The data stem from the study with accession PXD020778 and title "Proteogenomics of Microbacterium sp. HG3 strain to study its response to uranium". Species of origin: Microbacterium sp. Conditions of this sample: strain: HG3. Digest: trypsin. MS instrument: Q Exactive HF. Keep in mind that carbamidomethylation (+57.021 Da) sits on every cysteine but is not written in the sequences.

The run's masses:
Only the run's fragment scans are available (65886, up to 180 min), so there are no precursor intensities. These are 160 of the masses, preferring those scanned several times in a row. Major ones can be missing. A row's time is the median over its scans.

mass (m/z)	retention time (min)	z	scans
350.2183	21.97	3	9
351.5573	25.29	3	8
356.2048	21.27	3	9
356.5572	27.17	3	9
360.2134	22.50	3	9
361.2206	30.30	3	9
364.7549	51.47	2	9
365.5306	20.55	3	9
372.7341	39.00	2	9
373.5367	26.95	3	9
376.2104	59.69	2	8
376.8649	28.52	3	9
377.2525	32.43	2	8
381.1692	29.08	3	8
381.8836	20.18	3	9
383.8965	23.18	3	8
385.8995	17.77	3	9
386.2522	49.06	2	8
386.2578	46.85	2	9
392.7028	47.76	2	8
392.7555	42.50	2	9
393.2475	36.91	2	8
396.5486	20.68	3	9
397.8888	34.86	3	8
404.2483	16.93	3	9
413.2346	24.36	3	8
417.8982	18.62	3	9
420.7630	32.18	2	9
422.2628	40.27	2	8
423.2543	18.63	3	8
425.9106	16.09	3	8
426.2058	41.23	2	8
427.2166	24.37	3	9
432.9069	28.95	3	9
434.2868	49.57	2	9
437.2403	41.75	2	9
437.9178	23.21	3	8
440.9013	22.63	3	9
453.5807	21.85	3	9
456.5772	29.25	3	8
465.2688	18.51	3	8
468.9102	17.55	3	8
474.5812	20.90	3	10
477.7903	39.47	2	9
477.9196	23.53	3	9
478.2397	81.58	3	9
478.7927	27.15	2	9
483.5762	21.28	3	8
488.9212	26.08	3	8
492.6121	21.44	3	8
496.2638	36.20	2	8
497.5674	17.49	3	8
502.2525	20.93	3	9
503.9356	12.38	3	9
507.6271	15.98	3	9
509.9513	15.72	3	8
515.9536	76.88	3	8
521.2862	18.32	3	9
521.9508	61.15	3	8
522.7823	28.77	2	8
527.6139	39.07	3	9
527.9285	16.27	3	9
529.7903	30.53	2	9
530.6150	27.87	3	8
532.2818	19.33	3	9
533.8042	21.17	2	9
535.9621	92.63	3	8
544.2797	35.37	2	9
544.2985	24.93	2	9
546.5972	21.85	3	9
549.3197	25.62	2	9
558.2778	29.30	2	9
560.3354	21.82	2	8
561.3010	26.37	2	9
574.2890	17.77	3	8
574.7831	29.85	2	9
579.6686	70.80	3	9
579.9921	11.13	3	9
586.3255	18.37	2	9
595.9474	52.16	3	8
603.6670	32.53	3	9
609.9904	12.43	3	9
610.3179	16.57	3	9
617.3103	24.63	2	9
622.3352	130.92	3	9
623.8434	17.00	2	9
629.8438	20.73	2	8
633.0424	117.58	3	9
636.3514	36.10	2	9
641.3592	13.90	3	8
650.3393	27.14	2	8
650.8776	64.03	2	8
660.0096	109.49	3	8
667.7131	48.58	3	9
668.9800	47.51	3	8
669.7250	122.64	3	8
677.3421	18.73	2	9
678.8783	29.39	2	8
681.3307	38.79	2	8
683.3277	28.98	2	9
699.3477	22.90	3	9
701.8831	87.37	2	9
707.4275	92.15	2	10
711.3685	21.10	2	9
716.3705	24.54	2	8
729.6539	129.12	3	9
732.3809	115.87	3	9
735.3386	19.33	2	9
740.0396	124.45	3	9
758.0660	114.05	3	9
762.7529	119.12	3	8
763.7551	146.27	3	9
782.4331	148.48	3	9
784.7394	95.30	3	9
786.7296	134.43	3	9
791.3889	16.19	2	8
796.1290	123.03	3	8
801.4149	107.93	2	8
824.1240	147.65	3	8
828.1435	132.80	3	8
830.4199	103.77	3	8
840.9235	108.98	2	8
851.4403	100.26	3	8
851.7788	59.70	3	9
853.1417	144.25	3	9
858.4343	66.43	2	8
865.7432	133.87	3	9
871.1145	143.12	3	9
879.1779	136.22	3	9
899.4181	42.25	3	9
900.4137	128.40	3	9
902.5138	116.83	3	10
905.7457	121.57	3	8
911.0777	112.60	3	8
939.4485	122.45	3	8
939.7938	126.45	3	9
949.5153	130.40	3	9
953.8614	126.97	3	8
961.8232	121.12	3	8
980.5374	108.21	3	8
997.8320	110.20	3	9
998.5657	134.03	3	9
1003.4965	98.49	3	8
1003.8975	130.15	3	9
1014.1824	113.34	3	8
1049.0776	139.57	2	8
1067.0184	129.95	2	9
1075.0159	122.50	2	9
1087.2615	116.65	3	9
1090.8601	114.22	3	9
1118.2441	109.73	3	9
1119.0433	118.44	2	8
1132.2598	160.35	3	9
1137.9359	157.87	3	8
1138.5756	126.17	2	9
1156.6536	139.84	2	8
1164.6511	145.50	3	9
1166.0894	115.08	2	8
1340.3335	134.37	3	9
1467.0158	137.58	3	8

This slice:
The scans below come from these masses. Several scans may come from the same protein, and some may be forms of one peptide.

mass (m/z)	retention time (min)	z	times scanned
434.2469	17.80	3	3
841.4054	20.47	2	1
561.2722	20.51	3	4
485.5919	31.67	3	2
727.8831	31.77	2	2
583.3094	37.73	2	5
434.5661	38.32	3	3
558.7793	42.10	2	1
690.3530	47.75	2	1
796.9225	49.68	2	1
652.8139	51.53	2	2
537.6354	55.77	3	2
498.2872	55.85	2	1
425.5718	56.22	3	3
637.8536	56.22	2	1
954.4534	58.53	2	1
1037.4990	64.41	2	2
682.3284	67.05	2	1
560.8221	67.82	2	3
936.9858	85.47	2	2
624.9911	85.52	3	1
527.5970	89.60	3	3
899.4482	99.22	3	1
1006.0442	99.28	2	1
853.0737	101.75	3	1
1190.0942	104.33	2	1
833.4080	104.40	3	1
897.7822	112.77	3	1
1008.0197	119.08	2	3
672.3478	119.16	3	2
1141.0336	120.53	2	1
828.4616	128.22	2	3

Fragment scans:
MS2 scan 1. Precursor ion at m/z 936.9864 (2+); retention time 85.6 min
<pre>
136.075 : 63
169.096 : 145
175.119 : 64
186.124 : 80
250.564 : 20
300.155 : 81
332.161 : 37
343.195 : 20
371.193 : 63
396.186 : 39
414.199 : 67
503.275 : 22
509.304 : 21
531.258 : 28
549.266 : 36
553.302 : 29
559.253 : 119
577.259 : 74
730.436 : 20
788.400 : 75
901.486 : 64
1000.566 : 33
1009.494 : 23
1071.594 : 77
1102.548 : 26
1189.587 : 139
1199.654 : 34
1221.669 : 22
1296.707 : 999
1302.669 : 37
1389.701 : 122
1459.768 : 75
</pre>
First choice: TGSPAYPGAAVLGVEAAWR [0.99]
From: ADP-dependent (S)-NAD(P)H-hydrate dehydratase (nnrD, A0AAJ5SHU8, Microbacterium maritypicum)
Fragment matches:
136.075 → Imm-Y
169.096 → PA internal
175.119 → y1
300.155 → VEA internal
332.161 → PAY internal
371.193 → VEAA internal
396.186 → b5-H2O
414.199 → b5
503.275 → y4
509.304 → PGAAVL internal
549.266 → a6
559.253 → b6-H2O
577.259 → b6
788.400 → y7
901.486 → y8
1000.566 → y9
1071.594 → y10
1199.654 → y12
1296.707 → y13
1459.768 → y14

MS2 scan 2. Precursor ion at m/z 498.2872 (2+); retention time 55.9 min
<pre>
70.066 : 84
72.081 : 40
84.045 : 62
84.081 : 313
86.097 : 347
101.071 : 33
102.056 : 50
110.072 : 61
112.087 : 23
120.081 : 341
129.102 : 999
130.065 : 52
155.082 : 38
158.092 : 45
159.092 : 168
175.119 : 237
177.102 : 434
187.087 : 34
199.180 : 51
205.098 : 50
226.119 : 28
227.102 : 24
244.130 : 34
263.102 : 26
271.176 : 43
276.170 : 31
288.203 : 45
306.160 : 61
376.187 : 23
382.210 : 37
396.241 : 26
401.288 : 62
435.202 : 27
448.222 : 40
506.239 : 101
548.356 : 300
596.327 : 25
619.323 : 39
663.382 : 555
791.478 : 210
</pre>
First choice: GFKDFLLR [0.90]; or GFKDFILR [0.10]
These differ only by I and L, which have the same mass.
From: Large conductance mechanosensitive channel protein MscL (mscL, A0ACD4B3H7, Microbacterium maritypicum)
Fragment matches (best match):
84.081 → Imm-K-NH3
86.097 → Imm-L/I
112.087 → Imm-R-NH3
120.081 → Imm-F
158.092 → y1-NH3
175.119 → y1
177.102 → a2
187.087 → b2-H2O
205.098 → b2
244.130 → KD internal
263.102 → DF internal
271.176 → y2-NH3
276.170 → FK internal
288.203 → y2
376.187 → DFL internal
396.241 → y6 2+
401.288 → y3
448.222 → b4
548.356 → y4
663.382 → y5
791.478 → y6

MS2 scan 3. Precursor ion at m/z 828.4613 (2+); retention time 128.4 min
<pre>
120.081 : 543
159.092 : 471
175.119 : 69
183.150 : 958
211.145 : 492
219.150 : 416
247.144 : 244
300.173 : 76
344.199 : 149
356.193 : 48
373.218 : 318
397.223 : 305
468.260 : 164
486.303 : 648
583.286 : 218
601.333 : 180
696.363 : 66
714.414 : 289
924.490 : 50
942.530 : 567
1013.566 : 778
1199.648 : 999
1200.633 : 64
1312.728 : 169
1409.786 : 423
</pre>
First choice: VFPLWADILDLPTR [0.99]
Fragment matches:
120.081 → Imm-F
159.092 → Imm-W
175.119 → y1
183.150 → PL-CO internal
211.145 → PL internal
219.150 → a2
247.144 → b2
300.173 → LW internal
344.199 → b3
356.193 → y3-NH3
373.218 → y3
397.223 → PLW internal
468.260 → PLWA internal
486.303 → y4
583.286 → PLWAD internal
601.333 → y5
714.414 → y6
924.490 → b8-H2O
942.530 → y8
1013.566 → y9
1199.648 → y10
1312.728 → y11
1409.786 → y12

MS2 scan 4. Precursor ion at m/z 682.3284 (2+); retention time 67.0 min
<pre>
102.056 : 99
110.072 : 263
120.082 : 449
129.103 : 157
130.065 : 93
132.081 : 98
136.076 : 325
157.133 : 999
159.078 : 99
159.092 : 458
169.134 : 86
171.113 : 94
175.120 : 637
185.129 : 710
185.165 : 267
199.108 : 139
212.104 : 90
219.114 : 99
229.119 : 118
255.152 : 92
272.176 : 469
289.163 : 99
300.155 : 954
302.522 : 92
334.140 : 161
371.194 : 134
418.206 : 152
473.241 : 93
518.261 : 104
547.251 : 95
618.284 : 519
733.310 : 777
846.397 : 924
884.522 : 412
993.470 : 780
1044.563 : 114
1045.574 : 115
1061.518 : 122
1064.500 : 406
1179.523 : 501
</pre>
First choice: ALDAFLDAEEGGR [0.99]
Fragment matches:
102.056 → Imm-E
120.082 → Imm-F
157.133 → a2
175.120 → y1
185.129 → b2
219.114 → AF internal
229.119 → LD internal
289.163 → y3
300.155 → b3
334.140 → DAF internal
371.194 → b4
418.206 → y4
518.261 → b5
547.251 → y5
618.284 → y6
733.310 → y7
846.397 → y8
993.470 → y9
1064.500 → y10
1179.523 → y11

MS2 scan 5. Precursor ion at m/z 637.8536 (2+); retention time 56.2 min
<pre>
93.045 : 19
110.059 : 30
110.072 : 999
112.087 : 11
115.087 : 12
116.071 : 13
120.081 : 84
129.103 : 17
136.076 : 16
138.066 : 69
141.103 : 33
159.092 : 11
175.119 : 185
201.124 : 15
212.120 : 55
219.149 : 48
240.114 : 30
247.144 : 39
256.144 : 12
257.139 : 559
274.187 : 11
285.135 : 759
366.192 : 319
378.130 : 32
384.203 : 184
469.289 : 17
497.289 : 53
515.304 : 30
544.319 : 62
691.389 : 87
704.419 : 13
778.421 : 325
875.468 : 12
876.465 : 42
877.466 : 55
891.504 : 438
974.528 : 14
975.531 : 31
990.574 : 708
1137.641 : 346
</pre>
First choice: HFVISFGGGVVR [0.99]
Fragment matches:
110.072 → Imm-H
112.087 → Imm-R-NH3
120.081 → Imm-F
175.119 → y1
201.124 → IS internal
219.149 → FV-CO internal
247.144 → FV internal
257.139 → a2
274.187 → y2
285.135 → b2
384.203 → b3
469.289 → a4
497.289 → b4
544.319 → y6
691.389 → y7
778.421 → y8
891.504 → y9
990.574 → y10
1137.641 → y11

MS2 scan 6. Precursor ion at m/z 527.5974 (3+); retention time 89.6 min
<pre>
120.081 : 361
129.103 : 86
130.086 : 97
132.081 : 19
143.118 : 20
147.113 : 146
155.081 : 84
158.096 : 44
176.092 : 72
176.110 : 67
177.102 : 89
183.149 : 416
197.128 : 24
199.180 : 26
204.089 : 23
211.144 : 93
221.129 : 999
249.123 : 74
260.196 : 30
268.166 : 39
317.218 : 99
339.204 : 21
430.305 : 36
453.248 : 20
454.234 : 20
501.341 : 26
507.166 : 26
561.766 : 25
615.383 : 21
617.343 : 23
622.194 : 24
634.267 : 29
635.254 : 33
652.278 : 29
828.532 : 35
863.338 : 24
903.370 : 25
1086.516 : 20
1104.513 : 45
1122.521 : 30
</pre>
First choice: not identified

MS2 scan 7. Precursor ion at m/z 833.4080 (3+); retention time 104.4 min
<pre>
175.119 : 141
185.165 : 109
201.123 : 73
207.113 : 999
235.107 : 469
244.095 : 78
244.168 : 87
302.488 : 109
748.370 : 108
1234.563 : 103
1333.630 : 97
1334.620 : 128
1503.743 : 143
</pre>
First choice: SFISGADFAVAVVDEIEQGNHHR [0.90]
Fragment matches:
175.119 → y1
201.123 → IS internal
207.113 → a2
235.107 → b2
244.095 → GAD internal
748.370 → y6
1234.563 → y10
1333.630 → y11
1503.743 → y13

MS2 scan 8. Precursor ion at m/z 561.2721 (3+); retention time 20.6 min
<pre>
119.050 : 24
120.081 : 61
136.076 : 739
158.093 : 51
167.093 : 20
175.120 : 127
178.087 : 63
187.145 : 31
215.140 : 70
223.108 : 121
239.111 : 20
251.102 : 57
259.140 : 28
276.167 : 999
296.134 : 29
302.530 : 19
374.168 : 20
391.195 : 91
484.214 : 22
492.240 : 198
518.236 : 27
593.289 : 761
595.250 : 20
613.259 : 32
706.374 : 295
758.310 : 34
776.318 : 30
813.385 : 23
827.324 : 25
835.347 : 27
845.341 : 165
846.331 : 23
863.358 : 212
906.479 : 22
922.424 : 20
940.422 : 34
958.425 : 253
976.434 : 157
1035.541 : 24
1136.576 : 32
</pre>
First choice: YSTGHTESIITTDTR [0.99]
Fragment matches:
136.076 → Imm-Y
158.093 → y1-NH3
175.120 → y1
187.145 → IT-CO internal
215.140 → IT internal
223.108 → a2
239.111 → HT internal
251.102 → b2
259.140 → y2-NH3
276.167 → y2
296.134 → TGH internal
374.168 → y3-NH3
391.195 → y3
492.240 → y4
593.289 → y5
706.374 → y6
758.310 → b7-H2O
776.318 → b7
845.341 → b8-H2O
863.358 → b8
906.479 → y8
958.425 → b9-H2O
976.434 → b9
1035.541 → y9
1136.576 → y10

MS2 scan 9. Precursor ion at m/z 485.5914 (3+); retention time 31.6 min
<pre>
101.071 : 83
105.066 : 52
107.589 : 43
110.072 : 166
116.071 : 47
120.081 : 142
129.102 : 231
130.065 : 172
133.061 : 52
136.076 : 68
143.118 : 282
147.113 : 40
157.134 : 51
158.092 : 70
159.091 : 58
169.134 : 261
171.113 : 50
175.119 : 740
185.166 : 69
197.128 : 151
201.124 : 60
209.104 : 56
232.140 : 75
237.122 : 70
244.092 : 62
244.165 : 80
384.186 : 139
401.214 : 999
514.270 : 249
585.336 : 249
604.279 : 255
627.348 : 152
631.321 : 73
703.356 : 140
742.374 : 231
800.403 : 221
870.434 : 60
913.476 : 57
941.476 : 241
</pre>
First choice: LRDEIDQALPER [0.99]
Fragment matches:
101.071 → Imm-Q
158.092 → y1-NH3
175.119 → y1
244.092 → DQ internal
384.186 → y3-NH3
401.214 → y3
585.336 → y5
627.348 → b5
742.374 → b6
870.434 → b7
913.476 → a8
941.476 → b8

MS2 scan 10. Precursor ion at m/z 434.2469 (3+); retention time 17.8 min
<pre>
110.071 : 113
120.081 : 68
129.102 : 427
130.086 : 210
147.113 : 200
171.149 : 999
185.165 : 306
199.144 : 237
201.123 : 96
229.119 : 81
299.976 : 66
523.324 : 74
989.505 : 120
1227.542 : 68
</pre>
First choice: VVIDDVHKTFK [0.90]
Fragment matches:
110.071 → Imm-H
120.081 → Imm-F
129.102 → y1-H2O
130.086 → y1-NH3
147.113 → y1
171.149 → a2
199.144 → b2
201.123 → ID-CO internal
229.119 → ID internal
523.324 → y4
989.505 → y8

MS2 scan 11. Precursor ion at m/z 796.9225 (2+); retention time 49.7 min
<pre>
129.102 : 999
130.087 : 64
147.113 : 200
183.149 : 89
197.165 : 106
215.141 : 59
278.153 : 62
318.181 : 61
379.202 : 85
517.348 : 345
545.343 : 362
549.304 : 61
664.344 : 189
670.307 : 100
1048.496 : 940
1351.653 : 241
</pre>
First choice: KIFGVPSEADAVTMK [0.99]
Fragment matches:
129.102 → y1-H2O
130.087 → y1-NH3
147.113 → y1
278.153 → y2
318.181 → IFG internal
379.202 → y3
517.348 → a5
545.343 → b5
549.304 → y5
664.344 → y6
1048.496 → y10
1351.653 → y13

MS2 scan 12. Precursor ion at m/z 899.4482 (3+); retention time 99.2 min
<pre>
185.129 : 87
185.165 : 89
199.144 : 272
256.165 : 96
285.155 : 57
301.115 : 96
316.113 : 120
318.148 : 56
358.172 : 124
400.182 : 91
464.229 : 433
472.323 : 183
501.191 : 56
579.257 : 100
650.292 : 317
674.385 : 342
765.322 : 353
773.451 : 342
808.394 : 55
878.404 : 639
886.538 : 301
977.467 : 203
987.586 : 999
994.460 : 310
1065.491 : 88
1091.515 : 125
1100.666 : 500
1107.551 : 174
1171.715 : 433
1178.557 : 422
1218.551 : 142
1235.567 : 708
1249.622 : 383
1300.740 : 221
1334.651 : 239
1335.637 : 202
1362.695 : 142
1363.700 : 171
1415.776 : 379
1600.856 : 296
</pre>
First choice: ADGIAGHSVGEIAALVGSNVIDADTGMR [0.99]
Fragment matches:
185.129 → IA internal
256.165 → IAA internal
358.172 → VGSN internal
464.229 → y4
579.257 → y5
650.292 → y6
765.322 → y7
808.394 → b9
878.404 → y8
977.467 → y9
994.460 → b11
1091.515 → y10
1107.551 → b12
1218.551 → y12-NH3
1235.567 → y12
1249.622 → b14
1334.651 → y13
1362.695 → b15
1363.700 → b15 isotope

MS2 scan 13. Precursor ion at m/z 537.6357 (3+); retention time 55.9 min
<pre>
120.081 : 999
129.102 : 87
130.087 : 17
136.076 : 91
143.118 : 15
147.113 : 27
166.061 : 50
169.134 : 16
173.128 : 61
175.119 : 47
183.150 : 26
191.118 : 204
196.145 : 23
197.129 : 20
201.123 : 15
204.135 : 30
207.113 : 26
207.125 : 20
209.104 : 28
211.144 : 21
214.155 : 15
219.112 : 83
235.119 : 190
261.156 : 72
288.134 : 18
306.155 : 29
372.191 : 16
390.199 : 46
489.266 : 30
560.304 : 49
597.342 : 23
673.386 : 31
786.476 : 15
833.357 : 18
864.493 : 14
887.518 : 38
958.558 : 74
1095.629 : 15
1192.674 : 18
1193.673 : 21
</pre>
First choice: FASIPHATLIAVEGGK [0.99]
Fragment matches:
120.081 → Imm-F
129.102 → y1-H2O
130.087 → y1-NH3
147.113 → y1
173.128 → SI-CO internal
183.150 → IP-CO internal
191.118 → a2
201.123 → SI internal
204.135 → y2
207.125 → PH-CO internal
209.104 → HA internal
211.144 → IP internal
219.112 → b2
235.119 → PH internal
261.156 → y3
288.134 → b3-H2O
306.155 → PHA internal
372.191 → y4-H2O
390.199 → y4
489.266 → y5
560.304 → y6
673.386 → y7
786.476 → y8
887.518 → y9
958.558 → y10
1095.629 → y11
1192.674 → y12
1193.673 → y12 isotope

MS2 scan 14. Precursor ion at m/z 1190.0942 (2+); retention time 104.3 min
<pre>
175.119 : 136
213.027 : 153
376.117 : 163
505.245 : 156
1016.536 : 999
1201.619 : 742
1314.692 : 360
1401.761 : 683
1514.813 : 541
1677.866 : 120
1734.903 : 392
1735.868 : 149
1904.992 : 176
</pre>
First choice: MEDVGLGYLSLGQPLSTLSGGER [0.99]
Fragment matches:
175.119 → y1
376.117 → b3
1016.536 → y10
1201.619 → y12
1314.692 → y13
1514.813 → y15
1677.866 → y16
1734.903 → y17
1904.992 → y19

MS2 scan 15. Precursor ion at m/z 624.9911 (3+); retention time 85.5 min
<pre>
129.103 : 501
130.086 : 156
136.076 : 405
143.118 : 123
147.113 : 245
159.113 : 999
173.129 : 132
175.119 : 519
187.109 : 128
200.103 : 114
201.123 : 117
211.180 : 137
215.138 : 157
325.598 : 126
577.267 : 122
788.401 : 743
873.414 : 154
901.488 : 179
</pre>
The same neutral mass as scan 1, in a different charge state and at about the same time. Recurring here: scan 1's b6, y1, y7 and y8.
First choice: TGSPAYPGAAVLGVEAAWR [0.90]
From: ADP-dependent (S)-NAD(P)H-hydrate dehydratase (nnrD, A0AAJ5SHU8, Microbacterium maritypicum)
Fragment matches:
136.076 → Imm-Y
175.119 → y1
200.103 → GAA internal
577.267 → b6
788.401 → y7
873.414 → b10
901.488 → y8

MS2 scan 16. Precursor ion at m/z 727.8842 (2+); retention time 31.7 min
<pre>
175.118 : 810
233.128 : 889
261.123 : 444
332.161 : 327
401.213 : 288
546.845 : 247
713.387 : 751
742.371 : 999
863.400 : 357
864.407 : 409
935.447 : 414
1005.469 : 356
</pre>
The same neutral mass as scan 9, in a different charge state and at about the same time. Recurring here: scan 9's b6, y1 and y3.
First choice: LRDEIDQALPER [0.90]
Fragment matches:
175.118 → y1
401.213 → y3
713.387 → y6
742.371 → b6

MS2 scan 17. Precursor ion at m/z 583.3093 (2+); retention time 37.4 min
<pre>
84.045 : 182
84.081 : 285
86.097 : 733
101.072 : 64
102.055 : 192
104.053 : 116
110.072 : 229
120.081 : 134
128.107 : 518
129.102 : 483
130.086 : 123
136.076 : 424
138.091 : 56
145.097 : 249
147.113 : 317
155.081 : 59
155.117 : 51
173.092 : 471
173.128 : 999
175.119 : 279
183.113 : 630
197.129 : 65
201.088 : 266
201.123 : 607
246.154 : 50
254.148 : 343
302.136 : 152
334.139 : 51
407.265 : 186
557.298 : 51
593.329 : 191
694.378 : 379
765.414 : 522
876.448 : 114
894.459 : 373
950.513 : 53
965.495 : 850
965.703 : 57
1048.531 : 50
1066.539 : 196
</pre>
First choice: VTAEATGEFLK [0.99]
Fragment matches:
84.045 → Imm-E-H2O
84.081 → Imm-K-NH3
86.097 → Imm-L/I
102.055 → Imm-E
120.081 → Imm-F
129.102 → y1-H2O
130.086 → y1-NH3
145.097 → TA-CO internal
147.113 → y1
155.081 → TA-H2O internal
173.092 → TA internal
173.128 → a2
183.113 → b2-H2O
201.088 → AE internal
201.123 → b2
254.148 → b3-H2O
302.136 → TAE internal
334.139 → GEF internal
407.265 → y3
593.329 → y5
694.378 → y6
765.414 → y7
876.448 → y8-H2O
894.459 → y8
965.495 → y9
1048.531 → y10-H2O
1066.539 → y10

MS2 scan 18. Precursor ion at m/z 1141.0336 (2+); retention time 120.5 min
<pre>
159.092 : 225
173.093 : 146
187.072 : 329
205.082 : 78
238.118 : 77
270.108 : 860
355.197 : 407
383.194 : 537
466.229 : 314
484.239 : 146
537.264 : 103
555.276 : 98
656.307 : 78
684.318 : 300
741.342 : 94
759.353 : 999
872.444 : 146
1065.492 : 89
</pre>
First choice: LYGPTEAAFDGTWLPGDITAEG [0.60]
Fragment matches:
159.092 → Imm-W
187.072 → y2-H2O
205.082 → y2
270.108 → PGD internal
383.194 → LPGD internal
484.239 → PGDIT internal
555.276 → PGDITA internal
741.342 → y8-H2O
759.353 → y8
872.444 → y9
1065.492 → b10

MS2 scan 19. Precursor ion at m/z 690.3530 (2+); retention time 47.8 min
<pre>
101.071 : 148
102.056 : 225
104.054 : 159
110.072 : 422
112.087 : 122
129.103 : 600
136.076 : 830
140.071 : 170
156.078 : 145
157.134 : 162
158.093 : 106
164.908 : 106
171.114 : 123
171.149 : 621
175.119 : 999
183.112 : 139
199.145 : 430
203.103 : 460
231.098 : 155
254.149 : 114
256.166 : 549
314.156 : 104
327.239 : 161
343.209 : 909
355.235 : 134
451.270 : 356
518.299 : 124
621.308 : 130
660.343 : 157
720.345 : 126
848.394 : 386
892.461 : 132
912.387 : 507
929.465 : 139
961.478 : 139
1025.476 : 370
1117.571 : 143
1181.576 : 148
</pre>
First choice: VVGVLGSM[Oxidation]YDPAR [0.99]
Fragment matches:
104.054 → Imm-M
112.087 → Imm-R-NH3
136.076 → Imm-Y
158.093 → y1-NH3
171.114 → LG internal
171.149 → a2
175.119 → y1
199.145 → b2
256.166 → b3
327.239 → a4
343.209 → y3
355.235 → b4
848.394 → y8-CH4SO
912.387 → y8
961.478 → y9-CH4SO
1025.476 → y9
1117.571 → y11-CH4SO
1181.576 → y11

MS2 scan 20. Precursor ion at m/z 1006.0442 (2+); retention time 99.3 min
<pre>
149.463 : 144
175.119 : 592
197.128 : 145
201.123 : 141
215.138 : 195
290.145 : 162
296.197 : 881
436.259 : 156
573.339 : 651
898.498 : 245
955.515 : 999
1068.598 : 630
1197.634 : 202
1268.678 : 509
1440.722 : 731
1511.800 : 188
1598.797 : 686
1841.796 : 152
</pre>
First choice: LTVVSAGDAELGPLDAIVDR [0.99]
Fragment matches:
175.119 → y1
197.128 → b2-H2O
201.123 → TV internal
215.138 → b2
290.145 → y2
296.197 → b3-H2O
573.339 → y5
898.498 → y8
955.515 → y9
1068.598 → y10
1197.634 → y11
1268.678 → y12
1440.722 → y14
1598.797 → y16

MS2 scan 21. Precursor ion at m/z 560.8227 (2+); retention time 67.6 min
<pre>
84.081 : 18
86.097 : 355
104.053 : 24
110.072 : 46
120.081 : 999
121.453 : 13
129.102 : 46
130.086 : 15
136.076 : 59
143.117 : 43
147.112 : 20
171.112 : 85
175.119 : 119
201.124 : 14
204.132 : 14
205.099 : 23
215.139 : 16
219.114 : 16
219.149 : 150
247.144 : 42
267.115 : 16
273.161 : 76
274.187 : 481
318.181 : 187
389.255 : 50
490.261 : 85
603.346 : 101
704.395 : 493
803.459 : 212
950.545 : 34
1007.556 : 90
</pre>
First choice: LGFVTITDVR [0.99]
From: 30S ribosome-binding factor RbfA (rbfA, A0ACD4B1Y6, Microbacterium maritypicum)
Fragment matches:
86.097 → Imm-L/I
120.081 → Imm-F
143.117 → a2
171.112 → b2
175.119 → y1
201.124 → VT internal
205.099 → GF internal
215.139 → TI internal
219.149 → FV-CO internal
247.144 → FV internal
274.187 → y2
318.181 → b3
490.261 → y4
603.346 → y5
704.395 → y6
803.459 → y7
1007.556 → y9

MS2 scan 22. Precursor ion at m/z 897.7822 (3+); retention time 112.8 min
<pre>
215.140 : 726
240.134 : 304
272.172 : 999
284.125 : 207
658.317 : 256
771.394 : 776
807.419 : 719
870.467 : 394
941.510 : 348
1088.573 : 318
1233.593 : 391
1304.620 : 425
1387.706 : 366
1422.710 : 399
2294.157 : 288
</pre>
First choice: RFELFNPVDDAPAMFAVIEQEPR [0.90]
Fragment matches:
240.134 → APA internal
272.172 → y2
284.125 → DAP internal
658.317 → y5
771.394 → y6
807.419 → b6
870.467 → y7
941.510 → y8
1088.573 → y9
1233.593 → b10
1304.620 → b11
1387.706 → y12

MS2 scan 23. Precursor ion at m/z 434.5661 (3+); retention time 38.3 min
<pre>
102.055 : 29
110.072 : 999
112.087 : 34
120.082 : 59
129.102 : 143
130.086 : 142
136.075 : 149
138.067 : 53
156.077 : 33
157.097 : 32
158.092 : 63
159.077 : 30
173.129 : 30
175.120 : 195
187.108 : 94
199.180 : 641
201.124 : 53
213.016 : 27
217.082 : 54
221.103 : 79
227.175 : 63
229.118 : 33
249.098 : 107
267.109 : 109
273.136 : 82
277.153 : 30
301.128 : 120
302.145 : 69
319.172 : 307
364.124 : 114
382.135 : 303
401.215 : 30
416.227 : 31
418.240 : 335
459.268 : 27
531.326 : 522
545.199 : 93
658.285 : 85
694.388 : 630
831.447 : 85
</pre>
First choice: LIDEHYLVGSR [0.70]; or LLDEHYLVGSR [0.30]
These differ only by I and L, which have the same mass.
From: Transcriptional regulator (NS220_18785, A0A147EME8, Microbacterium testaceum)
Fragment matches (best match):
102.055 → Imm-E
110.072 → Imm-H
112.087 → Imm-R-NH3
129.102 → VG-CO internal
136.075 → Imm-Y
157.097 → VG internal
158.092 → y1-NH3
175.120 → y1
199.180 → a2
201.124 → ID-CO internal
227.175 → b2
229.118 → ID internal
249.098 → EH-H2O internal
267.109 → EH internal
273.136 → HY-CO internal
277.153 → YL internal
301.128 → HY internal
302.145 → y3-NH3
319.172 → y3
364.124 → DEH-H2O internal
382.135 → DEH internal
401.215 → y4-NH3
416.227 → y7 2+
418.240 → y4
531.326 → y5
545.199 → DEHY internal
694.388 → y6
831.447 → y7

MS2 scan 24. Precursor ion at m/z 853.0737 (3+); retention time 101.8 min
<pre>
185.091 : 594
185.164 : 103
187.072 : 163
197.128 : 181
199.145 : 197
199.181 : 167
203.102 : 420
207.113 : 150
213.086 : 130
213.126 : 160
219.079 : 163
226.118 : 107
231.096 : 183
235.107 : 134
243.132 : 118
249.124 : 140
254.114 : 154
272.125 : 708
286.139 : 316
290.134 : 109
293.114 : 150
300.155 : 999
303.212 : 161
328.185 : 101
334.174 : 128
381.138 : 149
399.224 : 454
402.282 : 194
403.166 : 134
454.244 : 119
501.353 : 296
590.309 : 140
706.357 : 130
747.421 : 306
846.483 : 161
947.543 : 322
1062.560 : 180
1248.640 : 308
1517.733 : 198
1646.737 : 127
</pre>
First choice: TTSMFTEIEGPDWDTVMDVVKR [0.99]
From: Thiamine-binding protein (NMQ05_11150, A0ACD4B283, Microbacterium maritypicum)
Fragment matches:
185.091 → b2-H2O
187.072 → EG internal
199.145 → VV internal
203.102 → b2
213.086 → PD internal
219.079 → SM internal
231.096 → TE internal
243.132 → EI internal
249.124 → FT internal
272.125 → b3-H2O
290.134 → b3
300.155 → IEG internal
303.212 → y2
402.282 → y3
403.166 → b4-H2O
501.353 → y4
747.421 → y6
846.483 → y7
947.543 → y8
1062.560 → y9
1248.640 → y10
1517.733 → y13

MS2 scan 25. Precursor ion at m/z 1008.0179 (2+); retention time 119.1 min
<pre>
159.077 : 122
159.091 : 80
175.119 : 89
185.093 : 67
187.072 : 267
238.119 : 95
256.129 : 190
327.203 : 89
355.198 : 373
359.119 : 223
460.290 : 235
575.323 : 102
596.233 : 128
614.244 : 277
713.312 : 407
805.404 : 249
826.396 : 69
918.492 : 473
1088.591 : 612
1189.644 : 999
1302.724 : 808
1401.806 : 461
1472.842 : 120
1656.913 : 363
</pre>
First choice: DAGDPSAVITGILTEDATLR [0.99]
Fragment matches:
159.077 → a2
175.119 → y1
185.093 → PS internal
187.072 → b2
238.119 → PSA-H2O internal
256.129 → PSA internal
355.198 → PSAV internal
359.119 → b4
460.290 → y4
575.323 → y5
596.233 → b7-H2O
614.244 → b7
713.312 → b8
805.404 → y7
826.396 → b9
918.492 → y8
1088.591 → y10
1189.644 → y11
1302.724 → y12
1401.806 → y13
1472.842 → y14
1656.913 → y16

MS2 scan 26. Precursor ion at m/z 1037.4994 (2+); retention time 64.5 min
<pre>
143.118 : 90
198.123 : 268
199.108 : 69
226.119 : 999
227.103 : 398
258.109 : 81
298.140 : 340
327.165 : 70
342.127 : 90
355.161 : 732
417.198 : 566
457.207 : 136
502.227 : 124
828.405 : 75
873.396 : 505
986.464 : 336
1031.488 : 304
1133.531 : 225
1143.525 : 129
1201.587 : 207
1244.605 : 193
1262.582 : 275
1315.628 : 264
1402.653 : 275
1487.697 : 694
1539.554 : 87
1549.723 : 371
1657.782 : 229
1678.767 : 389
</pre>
First choice: VAPQEFSATNRPPFDPEAT [0.55]; or AVPQEFSATNRPPFDPEAT [0.35]
The fragments do not clearly separate these candidates.
Fragment matches (best match):
143.118 → a2
298.140 → PEA internal
342.127 → DPE internal
355.161 → PQE internal
417.198 → y4
457.207 → PPFD internal
502.227 → PQEF internal
873.396 → y8
1143.525 → y10
1201.587 → b11
1244.605 → y11
1315.628 → y12
1402.653 → y13
1549.723 → y14
1657.782 → b15
1678.767 → y15

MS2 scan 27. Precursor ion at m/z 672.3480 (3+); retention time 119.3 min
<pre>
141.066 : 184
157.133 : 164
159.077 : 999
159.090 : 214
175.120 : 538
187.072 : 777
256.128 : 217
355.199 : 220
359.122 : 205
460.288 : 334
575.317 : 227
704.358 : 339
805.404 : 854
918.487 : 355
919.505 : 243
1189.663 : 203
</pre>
Same neutral mass as scan 25, at another charge and at about the same time. Recurring here: that scan's b2, b4, y1, y4, y5, y7 and y8.
First choice: DAGDPSAVITGILTEDATLR [0.90]
Fragment matches:
159.077 → a2
175.120 → y1
187.072 → b2
256.128 → PSA internal
355.199 → PSAV internal
359.122 → b4
460.288 → y4
575.317 → y5
704.358 → y6
805.404 → y7
918.487 → y8

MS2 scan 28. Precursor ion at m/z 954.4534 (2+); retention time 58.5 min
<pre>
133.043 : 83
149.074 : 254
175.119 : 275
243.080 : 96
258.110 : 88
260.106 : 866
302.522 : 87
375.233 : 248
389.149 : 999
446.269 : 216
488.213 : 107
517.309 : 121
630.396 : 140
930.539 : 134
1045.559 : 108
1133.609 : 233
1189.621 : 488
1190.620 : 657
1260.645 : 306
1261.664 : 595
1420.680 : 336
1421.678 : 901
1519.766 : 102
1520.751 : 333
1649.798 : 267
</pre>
First choice: MQEVCAGSDSNVLAASLR [0.99]
Fragment matches:
133.043 → Imm-C(cam)
175.119 → y1
243.080 → b2-NH3
258.110 → QE internal
260.106 → b2
375.233 → y3
389.149 → b3
446.269 → y4
488.213 → b4
517.309 → y5
630.396 → y6
930.539 → y9
1045.559 → y10
1189.621 → y12
1190.620 → y12 isotope
1260.645 → y13
1420.680 → y14
1519.766 → y15

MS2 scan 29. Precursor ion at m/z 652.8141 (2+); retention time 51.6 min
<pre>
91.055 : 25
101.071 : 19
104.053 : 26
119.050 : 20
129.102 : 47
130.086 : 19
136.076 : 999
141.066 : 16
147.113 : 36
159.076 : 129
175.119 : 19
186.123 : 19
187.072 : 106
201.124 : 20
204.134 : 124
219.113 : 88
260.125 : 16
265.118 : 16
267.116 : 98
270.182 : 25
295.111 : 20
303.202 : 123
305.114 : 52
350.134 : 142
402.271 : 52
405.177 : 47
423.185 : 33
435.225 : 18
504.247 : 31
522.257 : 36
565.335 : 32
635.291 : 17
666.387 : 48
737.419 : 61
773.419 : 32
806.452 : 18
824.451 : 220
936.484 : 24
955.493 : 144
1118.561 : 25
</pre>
First choice: DAYMSATYVVGK [0.99]
Fragment matches:
104.053 → Imm-M
129.102 → y1-H2O
130.086 → y1-NH3
136.076 → Imm-Y
147.113 → y1
159.076 → a2
186.123 → y2-H2O
187.072 → b2
204.134 → y2
260.125 → SAT internal
265.118 → TY internal
267.116 → YM-CO internal
295.111 → YM internal
303.202 → y3
350.134 → b3
402.271 → y4
423.185 → SATY internal
435.225 → ATYV internal
565.335 → y5
666.387 → y6
737.419 → y7
824.451 → y8
955.493 → y9
1118.561 → y10

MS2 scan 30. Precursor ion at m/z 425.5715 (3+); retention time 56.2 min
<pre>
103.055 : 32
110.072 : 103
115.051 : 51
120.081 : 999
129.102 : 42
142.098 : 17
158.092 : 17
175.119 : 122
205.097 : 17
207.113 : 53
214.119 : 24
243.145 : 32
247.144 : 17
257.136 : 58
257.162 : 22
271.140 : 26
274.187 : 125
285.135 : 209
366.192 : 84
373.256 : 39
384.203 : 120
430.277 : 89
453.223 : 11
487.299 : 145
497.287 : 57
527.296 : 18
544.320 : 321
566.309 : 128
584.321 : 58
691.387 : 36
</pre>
Same neutral mass as scan 5, at another charge and at about the same time. Recurring here: scan 5's b2, b3, b4, y1, y2, y6 and y7.
First choice: HFVISFGGGVVR [0.99]
Fragment matches:
110.072 → Imm-H
115.051 → GG internal
120.081 → Imm-F
158.092 → y1-NH3
175.119 → y1
205.097 → FG internal
214.119 → GGV internal
247.144 → FV internal
257.136 → a2
257.162 → y2-NH3
271.140 → GGGV internal
274.187 → y2
285.135 → b2
373.256 → y3
384.203 → b3
430.277 → y4
487.299 → y5
497.287 → b4
527.296 → y6-NH3
544.320 → y6
566.309 → b5-H2O
584.321 → b5
691.387 → y7

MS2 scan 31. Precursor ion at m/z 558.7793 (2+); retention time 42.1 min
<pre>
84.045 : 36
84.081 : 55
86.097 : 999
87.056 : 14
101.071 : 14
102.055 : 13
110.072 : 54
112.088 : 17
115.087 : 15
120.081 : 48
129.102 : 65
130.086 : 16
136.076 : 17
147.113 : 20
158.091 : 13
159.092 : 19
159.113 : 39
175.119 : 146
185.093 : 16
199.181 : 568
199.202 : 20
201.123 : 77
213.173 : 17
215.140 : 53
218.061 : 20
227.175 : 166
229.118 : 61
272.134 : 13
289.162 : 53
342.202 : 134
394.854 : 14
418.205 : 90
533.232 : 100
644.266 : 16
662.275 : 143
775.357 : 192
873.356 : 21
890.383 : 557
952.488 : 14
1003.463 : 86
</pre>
First choice: LLDLEDENR [0.99]
From: MerR family transcriptional regulator (F6W70_00850, A0AAD3X3X0, Microbacterium maritypicum)
Fragment matches:
84.045 → Imm-E-H2O
86.097 → Imm-L/I
87.056 → Imm-N
102.055 → Imm-E
112.088 → Imm-R-NH3
158.091 → y1-NH3
175.119 → y1
199.181 → a2
201.123 → LD-CO internal
227.175 → b2
229.118 → LD internal
272.134 → y2-NH3
289.162 → y2
342.202 → b3
418.205 → y3
533.232 → y4
644.266 → y5-H2O
662.275 → y5
775.357 → y6
873.356 → y7-NH3
890.383 → y7
1003.463 → y8

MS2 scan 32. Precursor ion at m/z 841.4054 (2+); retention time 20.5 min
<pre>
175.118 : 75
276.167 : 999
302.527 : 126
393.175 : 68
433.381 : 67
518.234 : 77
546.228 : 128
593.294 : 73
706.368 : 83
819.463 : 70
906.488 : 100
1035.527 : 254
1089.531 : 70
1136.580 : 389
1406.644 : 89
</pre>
Same neutral mass as scan 8, in a different charge state and at about the same time. Recurring here: scan 8's y1, y2, y5, y6, y8, y9 and y10.
First choice: YSTGHTESIITTDTR [0.99]
Fragment matches:
175.118 → y1
276.167 → y2
518.234 → a5
546.228 → b5
593.294 → y5
706.368 → y6
819.463 → y7
906.488 → y8
1035.527 → y9
1089.531 → b10
1136.580 → y10
1406.644 → b13

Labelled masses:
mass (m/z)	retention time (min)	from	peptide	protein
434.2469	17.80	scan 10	VVIDDVHKTFK	-
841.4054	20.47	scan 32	YSTGHTESIITTDTR	-
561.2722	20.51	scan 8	YSTGHTESIITTDTR	-
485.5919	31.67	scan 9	LRDEIDQALPER	-
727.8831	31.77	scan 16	LRDEIDQALPER	-
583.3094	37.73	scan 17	VTAEATGEFLK	-
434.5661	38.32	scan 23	LIDEHYLVGSR (I or L uncertain)	Transcriptional regulator (A0A147EME8)
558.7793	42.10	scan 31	LLDLEDENR	MerR family transcriptional regulator (A0AAD3X3X0)
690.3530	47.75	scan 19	VVGVLGSM[Oxidation]YDPAR	-
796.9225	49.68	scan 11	KIFGVPSEADAVTMK	-
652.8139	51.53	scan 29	DAYMSATYVVGK	-
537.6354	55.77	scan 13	FASIPHATLIAVEGGK	-
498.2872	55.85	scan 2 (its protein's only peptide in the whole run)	GFKDFLLR	mscL (rests on one peptide)
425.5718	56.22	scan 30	HFVISFGGGVVR	-
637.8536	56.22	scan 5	HFVISFGGGVVR	-
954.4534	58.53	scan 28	MQEVCAGSDSNVLAASLR	-
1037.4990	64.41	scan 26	VAPQEFSATNRPPFDPEAT (uncertain)	-
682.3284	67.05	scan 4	ALDAFLDAEEGGR	-
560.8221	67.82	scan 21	LGFVTITDVR	rbfA
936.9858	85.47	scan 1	TGSPAYPGAAVLGVEAAWR	nnrD
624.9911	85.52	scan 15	TGSPAYPGAAVLGVEAAWR	nnrD
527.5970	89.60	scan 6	unassigned	-
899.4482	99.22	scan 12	ADGIAGHSVGEIAALVGSNVIDADTGMR	-
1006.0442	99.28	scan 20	LTVVSAGDAELGPLDAIVDR	-
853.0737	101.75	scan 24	TTSMFTEIEGPDWDTVMDVVKR	Thiamine-binding protein (A0ACD4B283)
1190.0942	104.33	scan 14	MEDVGLGYLSLGQPLSTLSGGER	-
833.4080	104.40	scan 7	SFISGADFAVAVVDEIEQGNHHR	-
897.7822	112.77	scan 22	RFELFNPVDDAPAMFAVIEQEPR	-
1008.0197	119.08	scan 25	DAGDPSAVITGILTEDATLR	-
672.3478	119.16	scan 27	DAGDPSAVITGILTEDATLR	-
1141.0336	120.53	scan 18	LYGPTEAAFDGTWLPGDITAEG (uncertain)	-
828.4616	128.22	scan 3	VFPLWADILDLPTR	-